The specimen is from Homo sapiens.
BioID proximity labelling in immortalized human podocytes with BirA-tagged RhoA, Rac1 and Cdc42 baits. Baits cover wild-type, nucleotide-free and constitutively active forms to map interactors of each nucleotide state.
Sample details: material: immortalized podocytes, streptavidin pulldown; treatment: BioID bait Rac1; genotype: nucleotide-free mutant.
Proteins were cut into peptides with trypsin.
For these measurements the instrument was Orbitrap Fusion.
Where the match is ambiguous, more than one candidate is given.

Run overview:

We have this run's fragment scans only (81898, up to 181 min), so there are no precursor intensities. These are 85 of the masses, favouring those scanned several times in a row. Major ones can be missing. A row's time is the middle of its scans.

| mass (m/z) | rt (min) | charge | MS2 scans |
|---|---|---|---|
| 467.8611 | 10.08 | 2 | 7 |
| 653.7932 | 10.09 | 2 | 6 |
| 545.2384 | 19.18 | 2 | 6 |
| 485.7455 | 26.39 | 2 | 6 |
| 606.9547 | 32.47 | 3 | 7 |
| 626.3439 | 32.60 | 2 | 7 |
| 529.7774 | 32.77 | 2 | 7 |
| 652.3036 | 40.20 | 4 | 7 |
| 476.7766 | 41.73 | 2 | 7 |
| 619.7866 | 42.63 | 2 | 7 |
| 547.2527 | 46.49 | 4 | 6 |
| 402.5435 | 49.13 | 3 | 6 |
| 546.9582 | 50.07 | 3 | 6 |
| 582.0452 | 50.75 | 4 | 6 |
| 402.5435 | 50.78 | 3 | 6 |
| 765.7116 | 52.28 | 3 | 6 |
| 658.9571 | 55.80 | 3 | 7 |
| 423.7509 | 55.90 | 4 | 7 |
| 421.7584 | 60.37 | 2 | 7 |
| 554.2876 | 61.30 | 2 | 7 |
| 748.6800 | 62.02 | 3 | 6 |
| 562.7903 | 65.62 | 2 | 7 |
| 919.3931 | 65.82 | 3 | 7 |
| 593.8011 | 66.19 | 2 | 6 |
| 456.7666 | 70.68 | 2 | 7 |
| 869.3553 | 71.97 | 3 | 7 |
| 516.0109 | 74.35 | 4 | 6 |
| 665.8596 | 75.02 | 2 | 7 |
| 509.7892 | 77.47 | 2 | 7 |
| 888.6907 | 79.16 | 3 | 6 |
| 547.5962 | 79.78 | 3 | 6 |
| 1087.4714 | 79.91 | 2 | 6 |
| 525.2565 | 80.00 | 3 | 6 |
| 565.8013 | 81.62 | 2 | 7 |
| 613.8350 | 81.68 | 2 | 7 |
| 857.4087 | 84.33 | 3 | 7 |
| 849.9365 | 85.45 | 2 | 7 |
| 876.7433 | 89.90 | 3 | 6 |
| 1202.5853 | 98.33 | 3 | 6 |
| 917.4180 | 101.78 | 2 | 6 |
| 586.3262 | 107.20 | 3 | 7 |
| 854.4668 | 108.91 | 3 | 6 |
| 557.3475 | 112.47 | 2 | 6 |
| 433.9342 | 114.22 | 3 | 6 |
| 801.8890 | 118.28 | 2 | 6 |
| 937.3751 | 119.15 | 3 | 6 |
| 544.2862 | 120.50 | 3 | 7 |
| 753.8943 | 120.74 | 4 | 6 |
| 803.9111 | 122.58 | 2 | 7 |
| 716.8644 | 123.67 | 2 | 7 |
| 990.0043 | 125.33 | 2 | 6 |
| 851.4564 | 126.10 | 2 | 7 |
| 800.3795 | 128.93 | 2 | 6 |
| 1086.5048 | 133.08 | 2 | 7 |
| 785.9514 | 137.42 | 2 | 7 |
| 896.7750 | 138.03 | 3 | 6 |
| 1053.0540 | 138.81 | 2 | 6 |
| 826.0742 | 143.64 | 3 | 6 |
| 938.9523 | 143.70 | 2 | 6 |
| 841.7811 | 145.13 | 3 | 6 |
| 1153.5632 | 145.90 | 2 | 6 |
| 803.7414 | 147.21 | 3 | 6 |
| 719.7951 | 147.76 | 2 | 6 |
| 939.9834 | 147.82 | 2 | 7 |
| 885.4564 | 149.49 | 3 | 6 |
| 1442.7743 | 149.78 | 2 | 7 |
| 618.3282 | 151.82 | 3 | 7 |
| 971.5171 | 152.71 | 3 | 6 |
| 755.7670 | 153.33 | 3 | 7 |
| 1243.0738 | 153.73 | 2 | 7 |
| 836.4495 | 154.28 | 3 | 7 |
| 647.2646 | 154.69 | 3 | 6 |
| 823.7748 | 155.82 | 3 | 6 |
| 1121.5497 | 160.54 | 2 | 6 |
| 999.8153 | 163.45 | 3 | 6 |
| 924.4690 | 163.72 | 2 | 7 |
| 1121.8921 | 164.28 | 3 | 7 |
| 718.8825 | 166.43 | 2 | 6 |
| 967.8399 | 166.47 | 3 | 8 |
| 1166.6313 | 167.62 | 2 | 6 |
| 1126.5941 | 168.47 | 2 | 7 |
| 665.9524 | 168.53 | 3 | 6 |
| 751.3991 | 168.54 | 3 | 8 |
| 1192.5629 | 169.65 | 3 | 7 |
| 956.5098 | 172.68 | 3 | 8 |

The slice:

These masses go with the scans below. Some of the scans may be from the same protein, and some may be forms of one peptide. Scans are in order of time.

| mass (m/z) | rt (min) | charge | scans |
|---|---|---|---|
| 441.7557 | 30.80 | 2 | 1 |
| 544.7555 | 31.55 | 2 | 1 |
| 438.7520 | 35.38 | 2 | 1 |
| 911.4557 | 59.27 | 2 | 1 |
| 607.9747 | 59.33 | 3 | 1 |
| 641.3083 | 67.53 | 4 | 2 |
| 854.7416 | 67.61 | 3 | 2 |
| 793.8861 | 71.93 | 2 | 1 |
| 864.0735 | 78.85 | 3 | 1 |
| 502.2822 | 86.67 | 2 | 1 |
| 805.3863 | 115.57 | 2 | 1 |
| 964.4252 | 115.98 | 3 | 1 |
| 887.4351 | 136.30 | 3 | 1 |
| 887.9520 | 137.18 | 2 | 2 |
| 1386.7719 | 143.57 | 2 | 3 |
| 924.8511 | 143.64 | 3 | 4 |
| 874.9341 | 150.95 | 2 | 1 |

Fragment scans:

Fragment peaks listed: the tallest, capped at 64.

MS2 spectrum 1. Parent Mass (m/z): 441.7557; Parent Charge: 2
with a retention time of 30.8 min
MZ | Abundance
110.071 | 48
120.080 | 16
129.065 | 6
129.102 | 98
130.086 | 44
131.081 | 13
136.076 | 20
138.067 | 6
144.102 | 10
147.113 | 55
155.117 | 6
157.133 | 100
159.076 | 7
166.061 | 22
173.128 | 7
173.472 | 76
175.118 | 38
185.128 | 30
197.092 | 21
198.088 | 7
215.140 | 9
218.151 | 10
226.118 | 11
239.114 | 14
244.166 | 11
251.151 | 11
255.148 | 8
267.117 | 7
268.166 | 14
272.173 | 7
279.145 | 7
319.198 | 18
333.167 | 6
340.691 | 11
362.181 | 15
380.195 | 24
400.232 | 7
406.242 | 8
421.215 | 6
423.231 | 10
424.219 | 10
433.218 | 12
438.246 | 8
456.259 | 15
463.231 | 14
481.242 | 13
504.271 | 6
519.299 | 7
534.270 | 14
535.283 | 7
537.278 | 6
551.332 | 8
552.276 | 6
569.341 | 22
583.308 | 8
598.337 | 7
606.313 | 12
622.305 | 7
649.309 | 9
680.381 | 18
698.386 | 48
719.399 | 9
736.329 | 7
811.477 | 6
Candidate: ALEIHTAK
Confidence: confident, 99%
Protein: Nucleotidyltransferase MB21D2 (MB21D2, Q8IYB1)
Identified fragments:
147.113 → y1
218.151 → y2
319.198 → y3
456.259 → y4
569.341 → y5
698.386 → y6
811.477 → y7
406.242 → y7²⁺
185.128 → b2
129.102 → y1-H2O
130.086 → y1-NH3
438.246 → y4-H2O
551.332 → y5-H2O
680.381 → y6-H2O
340.691 → y6-H2O²⁺
157.133 → a2
362.181 → internal-EIH-H2O
380.195 → internal-EIH
481.242 → internal-EIHT
110.071 → immonium H

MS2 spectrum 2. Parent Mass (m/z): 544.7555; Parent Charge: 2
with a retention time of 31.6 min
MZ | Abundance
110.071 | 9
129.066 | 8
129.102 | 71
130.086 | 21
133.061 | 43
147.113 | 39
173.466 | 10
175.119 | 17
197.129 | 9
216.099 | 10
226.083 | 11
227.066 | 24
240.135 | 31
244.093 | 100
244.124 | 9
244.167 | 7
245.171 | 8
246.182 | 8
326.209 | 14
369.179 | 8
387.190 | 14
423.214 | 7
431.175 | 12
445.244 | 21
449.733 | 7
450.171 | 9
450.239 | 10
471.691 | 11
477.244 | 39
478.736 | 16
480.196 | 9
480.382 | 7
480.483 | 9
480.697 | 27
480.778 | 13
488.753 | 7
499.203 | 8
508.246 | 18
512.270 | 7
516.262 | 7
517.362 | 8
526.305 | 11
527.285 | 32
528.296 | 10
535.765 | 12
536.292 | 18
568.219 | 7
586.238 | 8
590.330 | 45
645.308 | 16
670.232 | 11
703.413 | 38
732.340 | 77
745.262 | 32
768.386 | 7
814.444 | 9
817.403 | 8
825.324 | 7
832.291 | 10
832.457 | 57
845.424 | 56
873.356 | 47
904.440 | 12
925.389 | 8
Candidate: DQISHC[Carboxymethyl]TVK
Confidence: confident, 99%
Protein: E3 ubiquitin-protein ligase TRIM9 (TRIM9, Q9C026)
Identified fragments:
147.113 → y1
246.182 → y2
508.246 → y4
645.308 → y5
732.340 → y6
845.424 → y7
423.214 → y7²⁺
244.093 → b2
129.102 → y1-H2O
130.086 → y1-NH3
478.736 → y8-NH3²⁺
226.083 → b2-H2O
227.066 → b2-NH3
825.324 → b7-H2O
925.389 → b8-NH3
216.099 → a2
110.071 → immonium H

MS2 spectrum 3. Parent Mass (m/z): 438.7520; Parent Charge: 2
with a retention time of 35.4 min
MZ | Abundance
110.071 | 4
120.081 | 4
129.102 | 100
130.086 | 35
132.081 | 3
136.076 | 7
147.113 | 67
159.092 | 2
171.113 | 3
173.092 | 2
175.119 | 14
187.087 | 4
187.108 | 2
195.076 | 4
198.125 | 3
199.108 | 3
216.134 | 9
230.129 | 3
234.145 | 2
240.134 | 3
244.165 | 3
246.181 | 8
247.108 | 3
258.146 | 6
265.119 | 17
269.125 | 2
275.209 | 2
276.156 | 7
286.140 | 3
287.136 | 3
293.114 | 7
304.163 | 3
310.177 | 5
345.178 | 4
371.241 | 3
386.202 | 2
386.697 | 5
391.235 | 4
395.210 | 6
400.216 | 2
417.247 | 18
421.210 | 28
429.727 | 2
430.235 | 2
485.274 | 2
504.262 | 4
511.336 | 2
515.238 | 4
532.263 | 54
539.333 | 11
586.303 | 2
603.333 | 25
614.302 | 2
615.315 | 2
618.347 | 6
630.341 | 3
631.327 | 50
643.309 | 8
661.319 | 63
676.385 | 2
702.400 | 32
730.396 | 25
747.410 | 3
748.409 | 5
Candidate: RITC[Carboxymethyl]VVK
Confidence: likely, 65%
Protein: Nectin-3 (NECTIN3, Q9NQS3), if the peptide is right
Identified fragments:
147.113 → y1
246.181 → y2
304.163 → y5²⁺
371.241 → b3
532.263 → b4
631.327 → b5
730.396 → b6
129.102 → y1-H2O
130.086 → y1-NH3
702.400 → y6-H2O
515.238 → b4-NH3
614.302 → b5-NH3
504.262 → a4
603.333 → a5
430.235 → precursor-NH3²⁺

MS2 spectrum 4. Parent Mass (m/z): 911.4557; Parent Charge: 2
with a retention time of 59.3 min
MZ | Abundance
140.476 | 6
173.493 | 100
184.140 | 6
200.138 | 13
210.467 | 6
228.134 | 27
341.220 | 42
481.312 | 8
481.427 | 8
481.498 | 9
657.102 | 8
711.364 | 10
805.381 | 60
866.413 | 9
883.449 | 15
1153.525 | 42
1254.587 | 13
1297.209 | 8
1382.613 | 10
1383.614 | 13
Candidate: NILVQTPESESPQSHR
Confidence: probable, 90%
Protein: E3 ubiquitin-protein ligase TRIM9 (TRIM9, Q9C026)
Identified fragments:
711.364 → y6
1153.525 → y10
1254.587 → y11
1382.613 → y12
228.134 → b2
341.220 → b3
200.138 → a2
1383.614 → y12 13C

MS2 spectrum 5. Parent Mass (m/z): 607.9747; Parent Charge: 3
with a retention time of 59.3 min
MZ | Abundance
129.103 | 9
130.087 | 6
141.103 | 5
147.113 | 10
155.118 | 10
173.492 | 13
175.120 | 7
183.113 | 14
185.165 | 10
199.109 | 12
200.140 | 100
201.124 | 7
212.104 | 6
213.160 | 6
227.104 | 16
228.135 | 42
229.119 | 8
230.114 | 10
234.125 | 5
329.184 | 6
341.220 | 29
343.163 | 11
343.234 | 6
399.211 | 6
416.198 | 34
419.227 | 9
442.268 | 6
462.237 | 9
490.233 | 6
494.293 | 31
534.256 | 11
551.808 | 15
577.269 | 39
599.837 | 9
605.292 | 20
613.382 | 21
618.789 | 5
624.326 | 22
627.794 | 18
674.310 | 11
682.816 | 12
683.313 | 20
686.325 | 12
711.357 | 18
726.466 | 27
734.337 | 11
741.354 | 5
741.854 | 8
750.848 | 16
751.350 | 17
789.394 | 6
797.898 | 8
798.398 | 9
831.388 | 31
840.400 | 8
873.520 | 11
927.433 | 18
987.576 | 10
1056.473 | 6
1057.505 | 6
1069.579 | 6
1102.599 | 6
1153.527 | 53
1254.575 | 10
Same neutral mass as scan 4, in a different charge state and at about the same time. Shared peaks include that scan's b2, b3, y6, y10 and y11.
Candidate: NILVQTPESESPQSHR
Confidence: confident, 99%
Protein: E3 ubiquitin-protein ligase TRIM9 (TRIM9, Q9C026)
Identified fragments:
175.120 → y1
399.211 → y3
624.326 → y5
711.357 → y6
840.400 → y7
927.433 → y8
1056.473 → y9
1153.527 → y10
577.269 → y10²⁺
1254.575 → y11
627.794 → y11²⁺
741.354 → y13²⁺
797.898 → y14²⁺
228.135 → b2
341.220 → b3
618.789 → y11-H2O²⁺
682.816 → y12-H2O²⁺
683.313 → y12-NH3²⁺
200.140 → a2
185.165 → internal-LV-CO
199.109 → internal-TP
212.104 → internal-QT-H2O
213.160 → internal-LV
227.104 → internal-PE
230.114 → internal-QT
329.184 → internal-VQT
442.268 → internal-LVQT
741.854 → y13²⁺ 13C
798.398 → y14²⁺ 13C
Likely interfering peptide: LDNFINRPVK [z=2] - y1 147.113, b2 229.119, b3 343.163, y3 343.234, b4 490.233, y5 613.382, y6 726.466, y8 987.576, b9 1069.579, y9 1102.599

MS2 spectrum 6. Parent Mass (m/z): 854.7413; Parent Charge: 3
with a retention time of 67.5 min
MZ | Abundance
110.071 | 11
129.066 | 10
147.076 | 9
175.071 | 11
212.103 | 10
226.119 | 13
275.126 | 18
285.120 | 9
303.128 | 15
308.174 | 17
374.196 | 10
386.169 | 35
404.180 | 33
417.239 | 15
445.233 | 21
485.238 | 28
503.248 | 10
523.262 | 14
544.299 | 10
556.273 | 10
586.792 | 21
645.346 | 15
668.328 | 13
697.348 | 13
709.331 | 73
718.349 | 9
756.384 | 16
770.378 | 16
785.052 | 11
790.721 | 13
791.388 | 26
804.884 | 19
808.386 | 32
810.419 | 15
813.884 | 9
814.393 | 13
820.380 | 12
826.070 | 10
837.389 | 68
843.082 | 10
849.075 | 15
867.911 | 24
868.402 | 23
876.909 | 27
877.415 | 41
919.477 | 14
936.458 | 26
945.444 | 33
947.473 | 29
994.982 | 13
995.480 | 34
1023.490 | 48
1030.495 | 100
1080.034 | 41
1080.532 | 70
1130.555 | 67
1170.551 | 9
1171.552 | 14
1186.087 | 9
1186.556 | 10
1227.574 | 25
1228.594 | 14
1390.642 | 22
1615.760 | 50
Candidate: SSQTVAVHHPQYGFSVQGEYQGR
Confidence: confident, 99%
Protein: Nectin-3 (NECTIN3, Q9NQS3)
Identified fragments:
523.262 → y4
709.331 → y6
837.389 → y7
936.458 → y8
1023.490 → y9
1170.551 → y10
1227.574 → y11
1390.642 → y12
1615.760 → y14
808.386 → y14²⁺
876.909 → y15²⁺
945.444 → y16²⁺
994.982 → y17²⁺
1030.495 → y18²⁺
1080.034 → y19²⁺
1130.555 → y20²⁺
175.071 → b2
303.128 → b3
404.180 → b4
503.248 → b5
810.419 → b8
947.473 → b9
586.792 → b11²⁺
668.328 → b12²⁺
770.378 → b14²⁺
813.884 → b15²⁺
867.911 → y15-H2O²⁺
868.402 → y15-NH3²⁺
1186.087 → y21-NH3²⁺
285.120 → b3-H2O
386.169 → b4-H2O
485.238 → b5-H2O
556.273 → b6-H2O
804.884 → b15-H2O²⁺
147.076 → a2
919.477 → a9
849.075 → precursor-NH3³⁺
226.119 → internal-PQ
275.126 → internal-HH
308.174 → internal-AVH
374.196 → internal-VHH
445.233 → internal-AVHH
110.071 → immonium H
814.393 → b15²⁺ 13C
877.415 → y15²⁺ 13C
1080.532 → y19²⁺ 13C

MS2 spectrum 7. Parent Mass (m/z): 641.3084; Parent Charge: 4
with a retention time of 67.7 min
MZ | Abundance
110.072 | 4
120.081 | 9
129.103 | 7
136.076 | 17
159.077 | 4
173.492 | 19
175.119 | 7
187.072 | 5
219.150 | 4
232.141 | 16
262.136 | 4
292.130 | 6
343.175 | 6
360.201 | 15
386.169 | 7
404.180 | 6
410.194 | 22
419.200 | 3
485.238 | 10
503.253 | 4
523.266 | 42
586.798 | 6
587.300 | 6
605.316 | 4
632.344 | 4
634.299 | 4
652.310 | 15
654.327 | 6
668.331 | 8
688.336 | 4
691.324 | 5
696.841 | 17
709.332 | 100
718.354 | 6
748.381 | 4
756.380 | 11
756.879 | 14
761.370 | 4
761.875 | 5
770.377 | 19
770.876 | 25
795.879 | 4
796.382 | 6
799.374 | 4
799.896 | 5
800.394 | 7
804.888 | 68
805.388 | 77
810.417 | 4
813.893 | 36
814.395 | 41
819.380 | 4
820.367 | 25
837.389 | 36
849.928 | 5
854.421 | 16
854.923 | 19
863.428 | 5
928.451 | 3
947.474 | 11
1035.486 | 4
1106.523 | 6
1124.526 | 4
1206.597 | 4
Same neutral mass as scan 6, in a different charge state and at about the same time. The peaks in common include that scan's b9, b11²⁺, b12²⁺, b14²⁺, b15²⁺, y4, y6 and y7.
Candidate: SSQTVAVHHPQYGFSVQGEYQGR
Confidence: confident, 99%
Protein: Nectin-3 (NECTIN3, Q9NQS3)
Identified fragments:
175.119 → y1
232.141 → y2
360.201 → y3
523.266 → y4
262.136 → y4²⁺
652.310 → y5
709.332 → y6
837.389 → y7
419.200 → y7²⁺
404.180 → b4
503.253 → b5
810.417 → b8
947.474 → b9
586.798 → b11²⁺
668.331 → b12²⁺
696.841 → b13²⁺
770.377 → b14²⁺
813.893 → b15²⁺
863.428 → b16²⁺
343.175 → y3-NH3
634.299 → y5-H2O
691.324 → y6-H2O
819.380 → y7-H2O
820.367 → y7-NH3
410.194 → y7-H2O²⁺
799.374 → y14-H2O²⁺
386.169 → b4-H2O
485.238 → b5-H2O
761.370 → b14-H2O²⁺
804.888 → b15-H2O²⁺
854.421 → b16-H2O²⁺
159.077 → internal-GE-CO
187.072 → internal-GE
292.130 → internal-QY
110.072 → immonium H
120.081 → immonium F
136.076 → immonium Y
587.300 → b11²⁺ 13C
761.875 → b14-H2O²⁺ 13C
770.876 → b14²⁺ 13C
805.388 → b15-H2O²⁺ 13C
814.395 → b15²⁺ 13C
854.923 → b16-H2O²⁺ 13C

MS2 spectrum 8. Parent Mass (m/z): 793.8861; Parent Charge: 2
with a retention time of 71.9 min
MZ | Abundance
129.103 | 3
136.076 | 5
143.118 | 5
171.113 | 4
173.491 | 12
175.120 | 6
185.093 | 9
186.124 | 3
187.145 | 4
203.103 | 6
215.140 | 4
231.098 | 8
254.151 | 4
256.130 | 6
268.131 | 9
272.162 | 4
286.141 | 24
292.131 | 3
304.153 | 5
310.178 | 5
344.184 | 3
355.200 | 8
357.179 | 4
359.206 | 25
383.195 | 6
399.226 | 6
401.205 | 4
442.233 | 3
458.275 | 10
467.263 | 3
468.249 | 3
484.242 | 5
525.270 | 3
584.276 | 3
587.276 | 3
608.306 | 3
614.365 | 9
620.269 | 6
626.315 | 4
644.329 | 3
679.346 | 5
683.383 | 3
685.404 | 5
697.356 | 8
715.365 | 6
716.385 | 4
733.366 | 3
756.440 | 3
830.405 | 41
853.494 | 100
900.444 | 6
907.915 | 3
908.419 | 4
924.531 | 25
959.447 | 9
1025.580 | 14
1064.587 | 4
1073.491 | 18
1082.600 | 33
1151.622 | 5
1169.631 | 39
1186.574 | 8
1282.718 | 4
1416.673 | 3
Candidate: AVTELNEPLSNEDR
Confidence: confident, 99%
Protein: 14-3-3 protein eta (YWHAH, Q04917)
Identified fragments:
175.120 → y1
620.269 → y5
830.405 → y7
959.447 → y8
1073.491 → y9
1186.574 → y10
1416.673 → y12
171.113 → b2
272.162 → b3
401.205 → b4
254.151 → b3-H2O
383.195 → b4-H2O
143.118 → a2
Likely interfering peptide: TTTLSGTAPAAGVVPSR [z=2] - b2 203.103, b3 304.153, y3 359.206, y4 458.275, y6 614.365, y7 685.404, y8 756.440, y9 853.494, y10 924.531, y11 1025.580, y12 1082.600, y13 1169.631, y14 1282.718

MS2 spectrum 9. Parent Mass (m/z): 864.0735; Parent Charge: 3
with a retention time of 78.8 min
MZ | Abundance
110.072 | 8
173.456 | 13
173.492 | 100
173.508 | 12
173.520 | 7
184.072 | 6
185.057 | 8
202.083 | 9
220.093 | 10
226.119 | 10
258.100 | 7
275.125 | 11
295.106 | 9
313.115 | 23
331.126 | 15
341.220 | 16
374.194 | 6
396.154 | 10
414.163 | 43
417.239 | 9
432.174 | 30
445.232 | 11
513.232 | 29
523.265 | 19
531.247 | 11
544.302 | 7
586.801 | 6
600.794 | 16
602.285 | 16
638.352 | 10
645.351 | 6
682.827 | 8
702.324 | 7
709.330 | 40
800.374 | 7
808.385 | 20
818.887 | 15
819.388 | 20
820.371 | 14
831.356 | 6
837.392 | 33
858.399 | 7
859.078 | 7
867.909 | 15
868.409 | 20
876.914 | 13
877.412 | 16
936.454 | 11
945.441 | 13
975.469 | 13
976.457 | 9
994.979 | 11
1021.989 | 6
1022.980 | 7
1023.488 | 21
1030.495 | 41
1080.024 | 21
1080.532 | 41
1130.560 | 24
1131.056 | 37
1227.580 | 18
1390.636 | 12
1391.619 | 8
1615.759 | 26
Compared with scan 7, this peptide measures about 27.99 Da heavier. Shared peaks include that scan's y4, y6 and y7. Moved by the same mass, divided by the ion's charge: scan 7's b4 to 432.174, b5 to 531.247, b9 to 975.469, b11²⁺ to 600.794, b16²⁺ to 877.412.
Candidate: [Formyl]-SSQTVAVHHPQYGFSVQGEYQGR
Confidence: likely, 80%
Lower-ranked matches: S[Formyl]SQTVAVHHPQYGFSVQGEYQGR [unlikely, 5%]; SS[Formyl]QTVAVHHPQYGFSVQGEYQGR [unlikely, 5%]
Positional isomers that this scan does not fully resolve.
Protein: Nectin-3 (NECTIN3, Q9NQS3)
Identified fragments (first sequence):
523.265 → y4
709.330 → y6
837.392 → y7
936.454 → y8
1023.488 → y9
1227.580 → y11
1390.636 → y12
1615.759 → y14
808.385 → y14²⁺
876.914 → y15²⁺
945.441 → y16²⁺
994.979 → y17²⁺
1030.495 → y18²⁺
1080.024 → y19²⁺
1130.560 → y20²⁺
331.126 → b3
432.174 → b4
531.247 → b5
602.285 → b6
975.469 → b9
600.794 → b11²⁺
877.412 → b16²⁺
819.388 → y7-H2O
820.371 → y7-NH3
867.909 → y15-H2O²⁺
1021.989 → y18-NH3²⁺
185.057 → b2-H2O
313.115 → b3-H2O
414.163 → b4-H2O
513.232 → b5-H2O
702.324 → b13-NH3²⁺
818.887 → b15-H2O²⁺
868.409 → b16-H2O²⁺
858.399 → precursor-NH3³⁺
226.119 → internal-PQ
275.125 → internal-HH
374.194 → internal-VHH
445.232 → internal-AVHH
110.072 → immonium H
1080.532 → y19²⁺ 13C
1131.056 → y20²⁺ 13C

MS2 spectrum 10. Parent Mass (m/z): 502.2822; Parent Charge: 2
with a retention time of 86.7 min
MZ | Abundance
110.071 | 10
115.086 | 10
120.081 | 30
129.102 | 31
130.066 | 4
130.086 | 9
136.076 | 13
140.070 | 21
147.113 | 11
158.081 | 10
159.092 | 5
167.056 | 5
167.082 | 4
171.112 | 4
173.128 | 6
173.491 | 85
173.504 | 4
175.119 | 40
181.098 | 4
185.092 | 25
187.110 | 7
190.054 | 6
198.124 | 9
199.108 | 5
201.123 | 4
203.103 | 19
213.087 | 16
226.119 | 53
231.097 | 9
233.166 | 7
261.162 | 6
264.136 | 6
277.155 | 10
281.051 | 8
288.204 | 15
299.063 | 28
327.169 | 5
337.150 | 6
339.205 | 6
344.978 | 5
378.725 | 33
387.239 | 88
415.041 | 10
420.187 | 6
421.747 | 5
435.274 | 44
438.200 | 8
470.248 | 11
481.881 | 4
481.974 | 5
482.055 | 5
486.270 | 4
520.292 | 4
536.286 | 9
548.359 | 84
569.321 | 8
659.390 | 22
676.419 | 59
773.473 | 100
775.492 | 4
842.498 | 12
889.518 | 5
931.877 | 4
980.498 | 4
Candidate: ETPQLFLR
Confidence: confident, 99%
Protein: Krev interaction trapped protein 1 (KRIT1, O00522)
Identified fragments:
175.119 → y1
288.204 → y2
435.274 → y3
548.359 → y4
676.419 → y5
773.473 → y6
387.239 → y6²⁺
231.097 → b2
659.390 → y5-NH3
378.725 → y6-NH3²⁺
213.087 → b2-H2O
438.200 → b4-H2O
203.103 → a2
171.112 → internal-TP-CO
181.098 → internal-TP-H2O
198.124 → internal-PQ-CO
199.108 → internal-TP
226.119 → internal-PQ
233.166 → internal-LF-CO
261.162 → internal-LF
327.169 → internal-TPQ
339.205 → internal-PQL
486.270 → internal-PQLF
120.081 → immonium F

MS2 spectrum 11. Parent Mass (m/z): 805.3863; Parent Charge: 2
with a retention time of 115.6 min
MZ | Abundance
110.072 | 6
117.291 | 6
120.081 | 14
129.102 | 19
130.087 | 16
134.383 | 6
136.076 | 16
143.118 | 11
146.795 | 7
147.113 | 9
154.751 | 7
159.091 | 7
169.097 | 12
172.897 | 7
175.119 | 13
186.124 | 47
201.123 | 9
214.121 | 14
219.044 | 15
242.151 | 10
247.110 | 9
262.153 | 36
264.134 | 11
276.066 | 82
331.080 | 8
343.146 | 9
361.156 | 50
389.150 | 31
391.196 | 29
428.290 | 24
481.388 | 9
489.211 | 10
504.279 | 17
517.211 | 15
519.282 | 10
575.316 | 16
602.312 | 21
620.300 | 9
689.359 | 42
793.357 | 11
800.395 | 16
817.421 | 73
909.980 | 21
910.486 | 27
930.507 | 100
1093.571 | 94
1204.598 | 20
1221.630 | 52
Candidate: C[Carboxymethyl]GGIQYLQNAIESR
Confidence: confident, 99%
Protein: Unconventional myosin-VI (MYO6, Q9UM54)
Identified fragments:
175.119 → y1
262.153 → y2
391.196 → y3
504.279 → y4
575.316 → y5
689.359 → y6
817.421 → y7
930.507 → y8
1093.571 → y9
1221.630 → y10
219.044 → b2
276.066 → b3
389.150 → b4
517.211 → b5
793.357 → b7
800.395 → y7-NH3
1204.598 → y10-NH3
602.312 → y10-H2O²⁺
361.156 → a4
489.211 → a5
242.151 → internal-IQ
136.076 → immonium Y

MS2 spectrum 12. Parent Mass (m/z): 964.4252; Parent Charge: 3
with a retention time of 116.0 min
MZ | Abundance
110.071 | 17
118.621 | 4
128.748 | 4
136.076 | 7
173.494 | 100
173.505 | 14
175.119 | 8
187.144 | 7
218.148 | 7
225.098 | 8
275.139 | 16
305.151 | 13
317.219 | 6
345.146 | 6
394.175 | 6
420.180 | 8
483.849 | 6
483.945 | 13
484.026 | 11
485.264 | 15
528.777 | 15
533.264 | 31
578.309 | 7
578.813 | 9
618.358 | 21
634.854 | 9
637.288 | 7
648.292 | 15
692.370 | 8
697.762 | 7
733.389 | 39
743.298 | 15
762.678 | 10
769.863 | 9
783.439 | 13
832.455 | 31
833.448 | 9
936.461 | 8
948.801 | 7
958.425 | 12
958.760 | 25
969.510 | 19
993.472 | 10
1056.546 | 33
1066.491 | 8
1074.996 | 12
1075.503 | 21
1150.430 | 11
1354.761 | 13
Candidate: [Formyl]-FVSDEHYDENEDDLVSHVDGSVISR
Confidence: probable, 85%
Protein: Nectin-3 (NECTIN3, Q9NQS3)
Identified fragments:
175.119 → y1
618.358 → y6
733.389 → y7
832.455 → y8
969.510 → y9
485.264 → y9²⁺
1056.546 → y10
528.777 → y10²⁺
578.309 → y11²⁺
634.854 → y12²⁺
692.370 → y13²⁺
993.472 → y18²⁺
1074.996 → y19²⁺
275.139 → b2
743.298 → b6
1150.430 → b9
1066.491 → y19-NH3²⁺
958.425 → precursor-H2O³⁺
958.760 → precursor-NH3³⁺
225.098 → internal-SH
110.071 → immonium H
136.076 → immonium Y
578.813 → y11²⁺ 13C
1075.503 → y19²⁺ 13C

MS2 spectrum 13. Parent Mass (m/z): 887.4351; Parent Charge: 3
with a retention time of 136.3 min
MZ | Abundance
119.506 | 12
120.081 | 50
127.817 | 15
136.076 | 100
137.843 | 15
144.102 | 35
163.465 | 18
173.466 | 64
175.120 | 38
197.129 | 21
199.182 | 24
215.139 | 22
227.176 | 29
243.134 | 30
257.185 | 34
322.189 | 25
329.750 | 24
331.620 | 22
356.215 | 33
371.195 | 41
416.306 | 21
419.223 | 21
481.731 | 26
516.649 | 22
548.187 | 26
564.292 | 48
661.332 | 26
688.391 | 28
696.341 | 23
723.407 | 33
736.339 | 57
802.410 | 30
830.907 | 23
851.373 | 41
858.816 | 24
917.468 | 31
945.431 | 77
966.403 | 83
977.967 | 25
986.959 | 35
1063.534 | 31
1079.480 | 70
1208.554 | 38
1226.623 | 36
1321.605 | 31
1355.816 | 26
Candidate: QPPLSTVPADGYILELDDGN[Deamidated]GGQFR
Confidence: probable, 90%
Protein: E3 ubiquitin-protein ligase TRIM9 (TRIM9, Q9C026)
Identified fragments:
175.120 → y1
322.189 → y2
564.292 → y5
736.339 → y7
851.373 → y8
966.403 → y9
1079.480 → y10
1321.605 → y12
723.407 → b7
1063.534 → b11
1226.623 → b12
197.129 → internal-VP
199.182 → internal-IL-CO
215.139 → internal-LE-CO
227.176 → internal-IL
243.134 → internal-LE
120.081 → immonium F
136.076 → immonium Y

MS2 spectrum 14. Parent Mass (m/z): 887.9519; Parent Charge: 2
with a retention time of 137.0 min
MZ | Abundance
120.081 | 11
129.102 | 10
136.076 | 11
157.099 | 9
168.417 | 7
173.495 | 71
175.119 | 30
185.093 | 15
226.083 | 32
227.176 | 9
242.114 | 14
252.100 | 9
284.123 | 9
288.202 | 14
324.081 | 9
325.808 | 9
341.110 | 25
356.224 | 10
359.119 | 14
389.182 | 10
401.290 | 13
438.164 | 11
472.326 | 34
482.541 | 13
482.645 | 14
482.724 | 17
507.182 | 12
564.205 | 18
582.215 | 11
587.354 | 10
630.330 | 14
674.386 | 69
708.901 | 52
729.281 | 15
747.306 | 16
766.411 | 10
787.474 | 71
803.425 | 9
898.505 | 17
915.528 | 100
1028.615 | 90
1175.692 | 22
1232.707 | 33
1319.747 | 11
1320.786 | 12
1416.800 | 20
Candidate: ENDPSGFLQISDALIR
Confidence: confident, 99%
Protein: E3 ubiquitin-protein ligase TRIM9 (TRIM9, Q9C026)
Identified fragments:
175.119 → y1
288.202 → y2
401.290 → y3
472.326 → y4
587.354 → y5
674.386 → y6
787.474 → y7
915.528 → y8
1028.615 → y9
1175.692 → y10
1232.707 → y11
1319.747 → y12
1416.800 → y13
708.901 → y13²⁺
766.411 → y14²⁺
359.119 → b3
747.306 → b7
898.505 → y8-NH3
226.083 → b2-H2O
341.110 → b3-H2O
438.164 → b4-H2O
582.215 → b6-H2O
729.281 → b7-H2O
157.099 → internal-PS-CO
185.093 → internal-PS
227.176 → internal-LI
242.114 → internal-PSG
389.182 → internal-PSGF
630.330 → internal-PSGFLQ
120.081 → immonium F

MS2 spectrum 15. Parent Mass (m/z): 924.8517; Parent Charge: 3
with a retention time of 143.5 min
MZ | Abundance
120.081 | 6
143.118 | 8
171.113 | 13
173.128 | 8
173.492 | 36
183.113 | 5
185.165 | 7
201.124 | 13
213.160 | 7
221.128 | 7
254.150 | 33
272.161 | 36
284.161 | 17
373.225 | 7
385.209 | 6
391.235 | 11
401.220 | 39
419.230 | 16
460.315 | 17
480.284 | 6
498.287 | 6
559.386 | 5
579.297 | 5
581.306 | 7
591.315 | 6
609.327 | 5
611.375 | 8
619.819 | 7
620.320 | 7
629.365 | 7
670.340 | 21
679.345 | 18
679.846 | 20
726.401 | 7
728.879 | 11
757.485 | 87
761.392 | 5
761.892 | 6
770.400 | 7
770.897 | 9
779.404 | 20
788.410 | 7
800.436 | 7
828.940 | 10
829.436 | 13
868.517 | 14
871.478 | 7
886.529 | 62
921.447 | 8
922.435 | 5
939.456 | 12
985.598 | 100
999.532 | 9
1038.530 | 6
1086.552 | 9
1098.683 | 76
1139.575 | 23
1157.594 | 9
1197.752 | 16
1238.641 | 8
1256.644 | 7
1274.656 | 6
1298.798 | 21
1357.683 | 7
Candidate: AVTFPLGNAQSSTTVTVLVEPTVSLIK
Confidence: confident, 99%
Protein: Nectin-3 (NECTIN3, Q9NQS3)
Identified fragments:
460.315 → y4
559.386 → y5
757.485 → y7
886.529 → y8
985.598 → y9
1098.683 → y10
1197.752 → y11
1298.798 → y12
171.113 → b2
272.161 → b3
419.230 → b4
629.365 → b6
800.436 → b8
871.478 → b9
999.532 → b10
1274.656 → b13
868.517 → y8-H2O
254.150 → b3-H2O
401.220 → b4-H2O
1256.644 → b13-H2O
1357.683 → b14-H2O
143.118 → a2
391.235 → a4
173.128 → internal-VT-CO
183.113 → internal-VT-H2O
185.165 → internal-VL-CO
201.124 → internal-VT
213.160 → internal-VL
385.209 → internal-PTVS
581.306 → internal-PLGNAQ
611.375 → internal-PTVSLI
120.081 → immonium F

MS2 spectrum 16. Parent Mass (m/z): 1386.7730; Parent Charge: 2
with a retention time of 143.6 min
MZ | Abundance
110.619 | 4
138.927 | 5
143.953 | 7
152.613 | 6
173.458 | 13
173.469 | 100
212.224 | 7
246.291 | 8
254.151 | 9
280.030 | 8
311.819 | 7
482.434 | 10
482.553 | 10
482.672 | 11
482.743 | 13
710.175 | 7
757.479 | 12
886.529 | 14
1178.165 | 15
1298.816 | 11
Same neutral mass as scan 15, at another charge and at about the same time. The peaks in common include scan 15's y7, y8 and y12.
Candidate: AVTFPLGNAQSSTTVTVLVEPTVSLIK
Confidence: possible, 60%
Protein: Nectin-3 (NECTIN3, Q9NQS3), if the peptide is right
Identified fragments:
757.479 → y7
886.529 → y8
1298.816 → y12
254.151 → b3-H2O

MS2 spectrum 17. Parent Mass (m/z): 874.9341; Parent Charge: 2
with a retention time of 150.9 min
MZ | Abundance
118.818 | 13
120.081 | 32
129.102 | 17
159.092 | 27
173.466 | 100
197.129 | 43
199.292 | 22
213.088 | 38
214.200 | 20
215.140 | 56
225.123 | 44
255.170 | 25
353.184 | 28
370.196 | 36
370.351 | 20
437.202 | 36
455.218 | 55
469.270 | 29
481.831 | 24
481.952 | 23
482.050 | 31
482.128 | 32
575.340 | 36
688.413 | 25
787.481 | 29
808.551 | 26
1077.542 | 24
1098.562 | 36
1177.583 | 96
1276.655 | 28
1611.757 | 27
Candidate: ELETVC[Carboxymethyl]NDVLSLLDK
Confidence: probable, 90%
Protein: 14-3-3 protein eta (YWHAH, Q04917)
Identified fragments:
575.340 → y5
688.413 → y6
787.481 → y7
1177.583 → y10
1276.655 → y11
129.102 → y1-H2O
225.123 → b2-H2O
455.218 → b4-H2O
215.140 → a2

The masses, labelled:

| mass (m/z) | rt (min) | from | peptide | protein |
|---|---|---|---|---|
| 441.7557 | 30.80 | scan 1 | ALEIHTAK | MB21D2 |
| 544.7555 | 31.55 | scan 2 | DQISHC[Carboxymethyl]TVK | TRIM9 |
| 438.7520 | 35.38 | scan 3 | RITC[Carboxymethyl]VVK (uncertain) | NECTIN3, if the peptide is right |
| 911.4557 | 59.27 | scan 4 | NILVQTPESESPQSHR | TRIM9 |
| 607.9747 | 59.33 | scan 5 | NILVQTPESESPQSHR | TRIM9 |
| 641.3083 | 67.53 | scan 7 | SSQTVAVHHPQYGFSVQGEYQGR | NECTIN3 |
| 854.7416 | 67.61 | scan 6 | SSQTVAVHHPQYGFSVQGEYQGR | NECTIN3 |
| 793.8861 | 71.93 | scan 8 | AVTELNEPLSNEDR | YWHAH |
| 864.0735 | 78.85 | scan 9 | [Formyl]-SSQTVAVHHPQYGFSVQGEYQGR (site uncertain) | NECTIN3 |
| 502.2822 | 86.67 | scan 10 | ETPQLFLR | KRIT1 |
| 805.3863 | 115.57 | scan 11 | C[Carboxymethyl]GGIQYLQNAIESR | MYO6 |
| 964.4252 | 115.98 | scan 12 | [Formyl]-FVSDEHYDENEDDLVSHVDGSVISR | NECTIN3 |
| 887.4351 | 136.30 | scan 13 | QPPLSTVPADGYILELDDGN[Deamidated]GGQFR | TRIM9 |
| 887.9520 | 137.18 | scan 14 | ENDPSGFLQISDALIR | TRIM9 |
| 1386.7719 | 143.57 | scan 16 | AVTFPLGNAQSSTTVTVLVEPTVSLIK (uncertain) | NECTIN3, if the peptide is right |
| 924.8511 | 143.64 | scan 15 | AVTFPLGNAQSSTTVTVLVEPTVSLIK | NECTIN3 |
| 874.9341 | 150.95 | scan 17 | ELETVC[Carboxymethyl]NDVLSLLDK | YWHAH |

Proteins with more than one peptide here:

- Scans 2, 4, 5, 13 and 14: 4 peptides of E3 ubiquitin-protein ligase TRIM9 (TRIM9, Q9C026). These scans cover residues 36-51, 351-359, 376-391 and 464-488 of its 710 residues.
- Scans 6, 7, 9, 12 and 15: 3 peptides of Nectin-3 (NECTIN3, Q9NQS3). These scans cover residues 98-120, 150-176 and 520-544 of its 549 residues. Scans 3 and 16 may belong here too.
- Scans 8 and 17: 2 peptides of 14-3-3 protein eta (YWHAH, Q04917). These scans cover residues 29-42 and 92-106 of its 246 residues.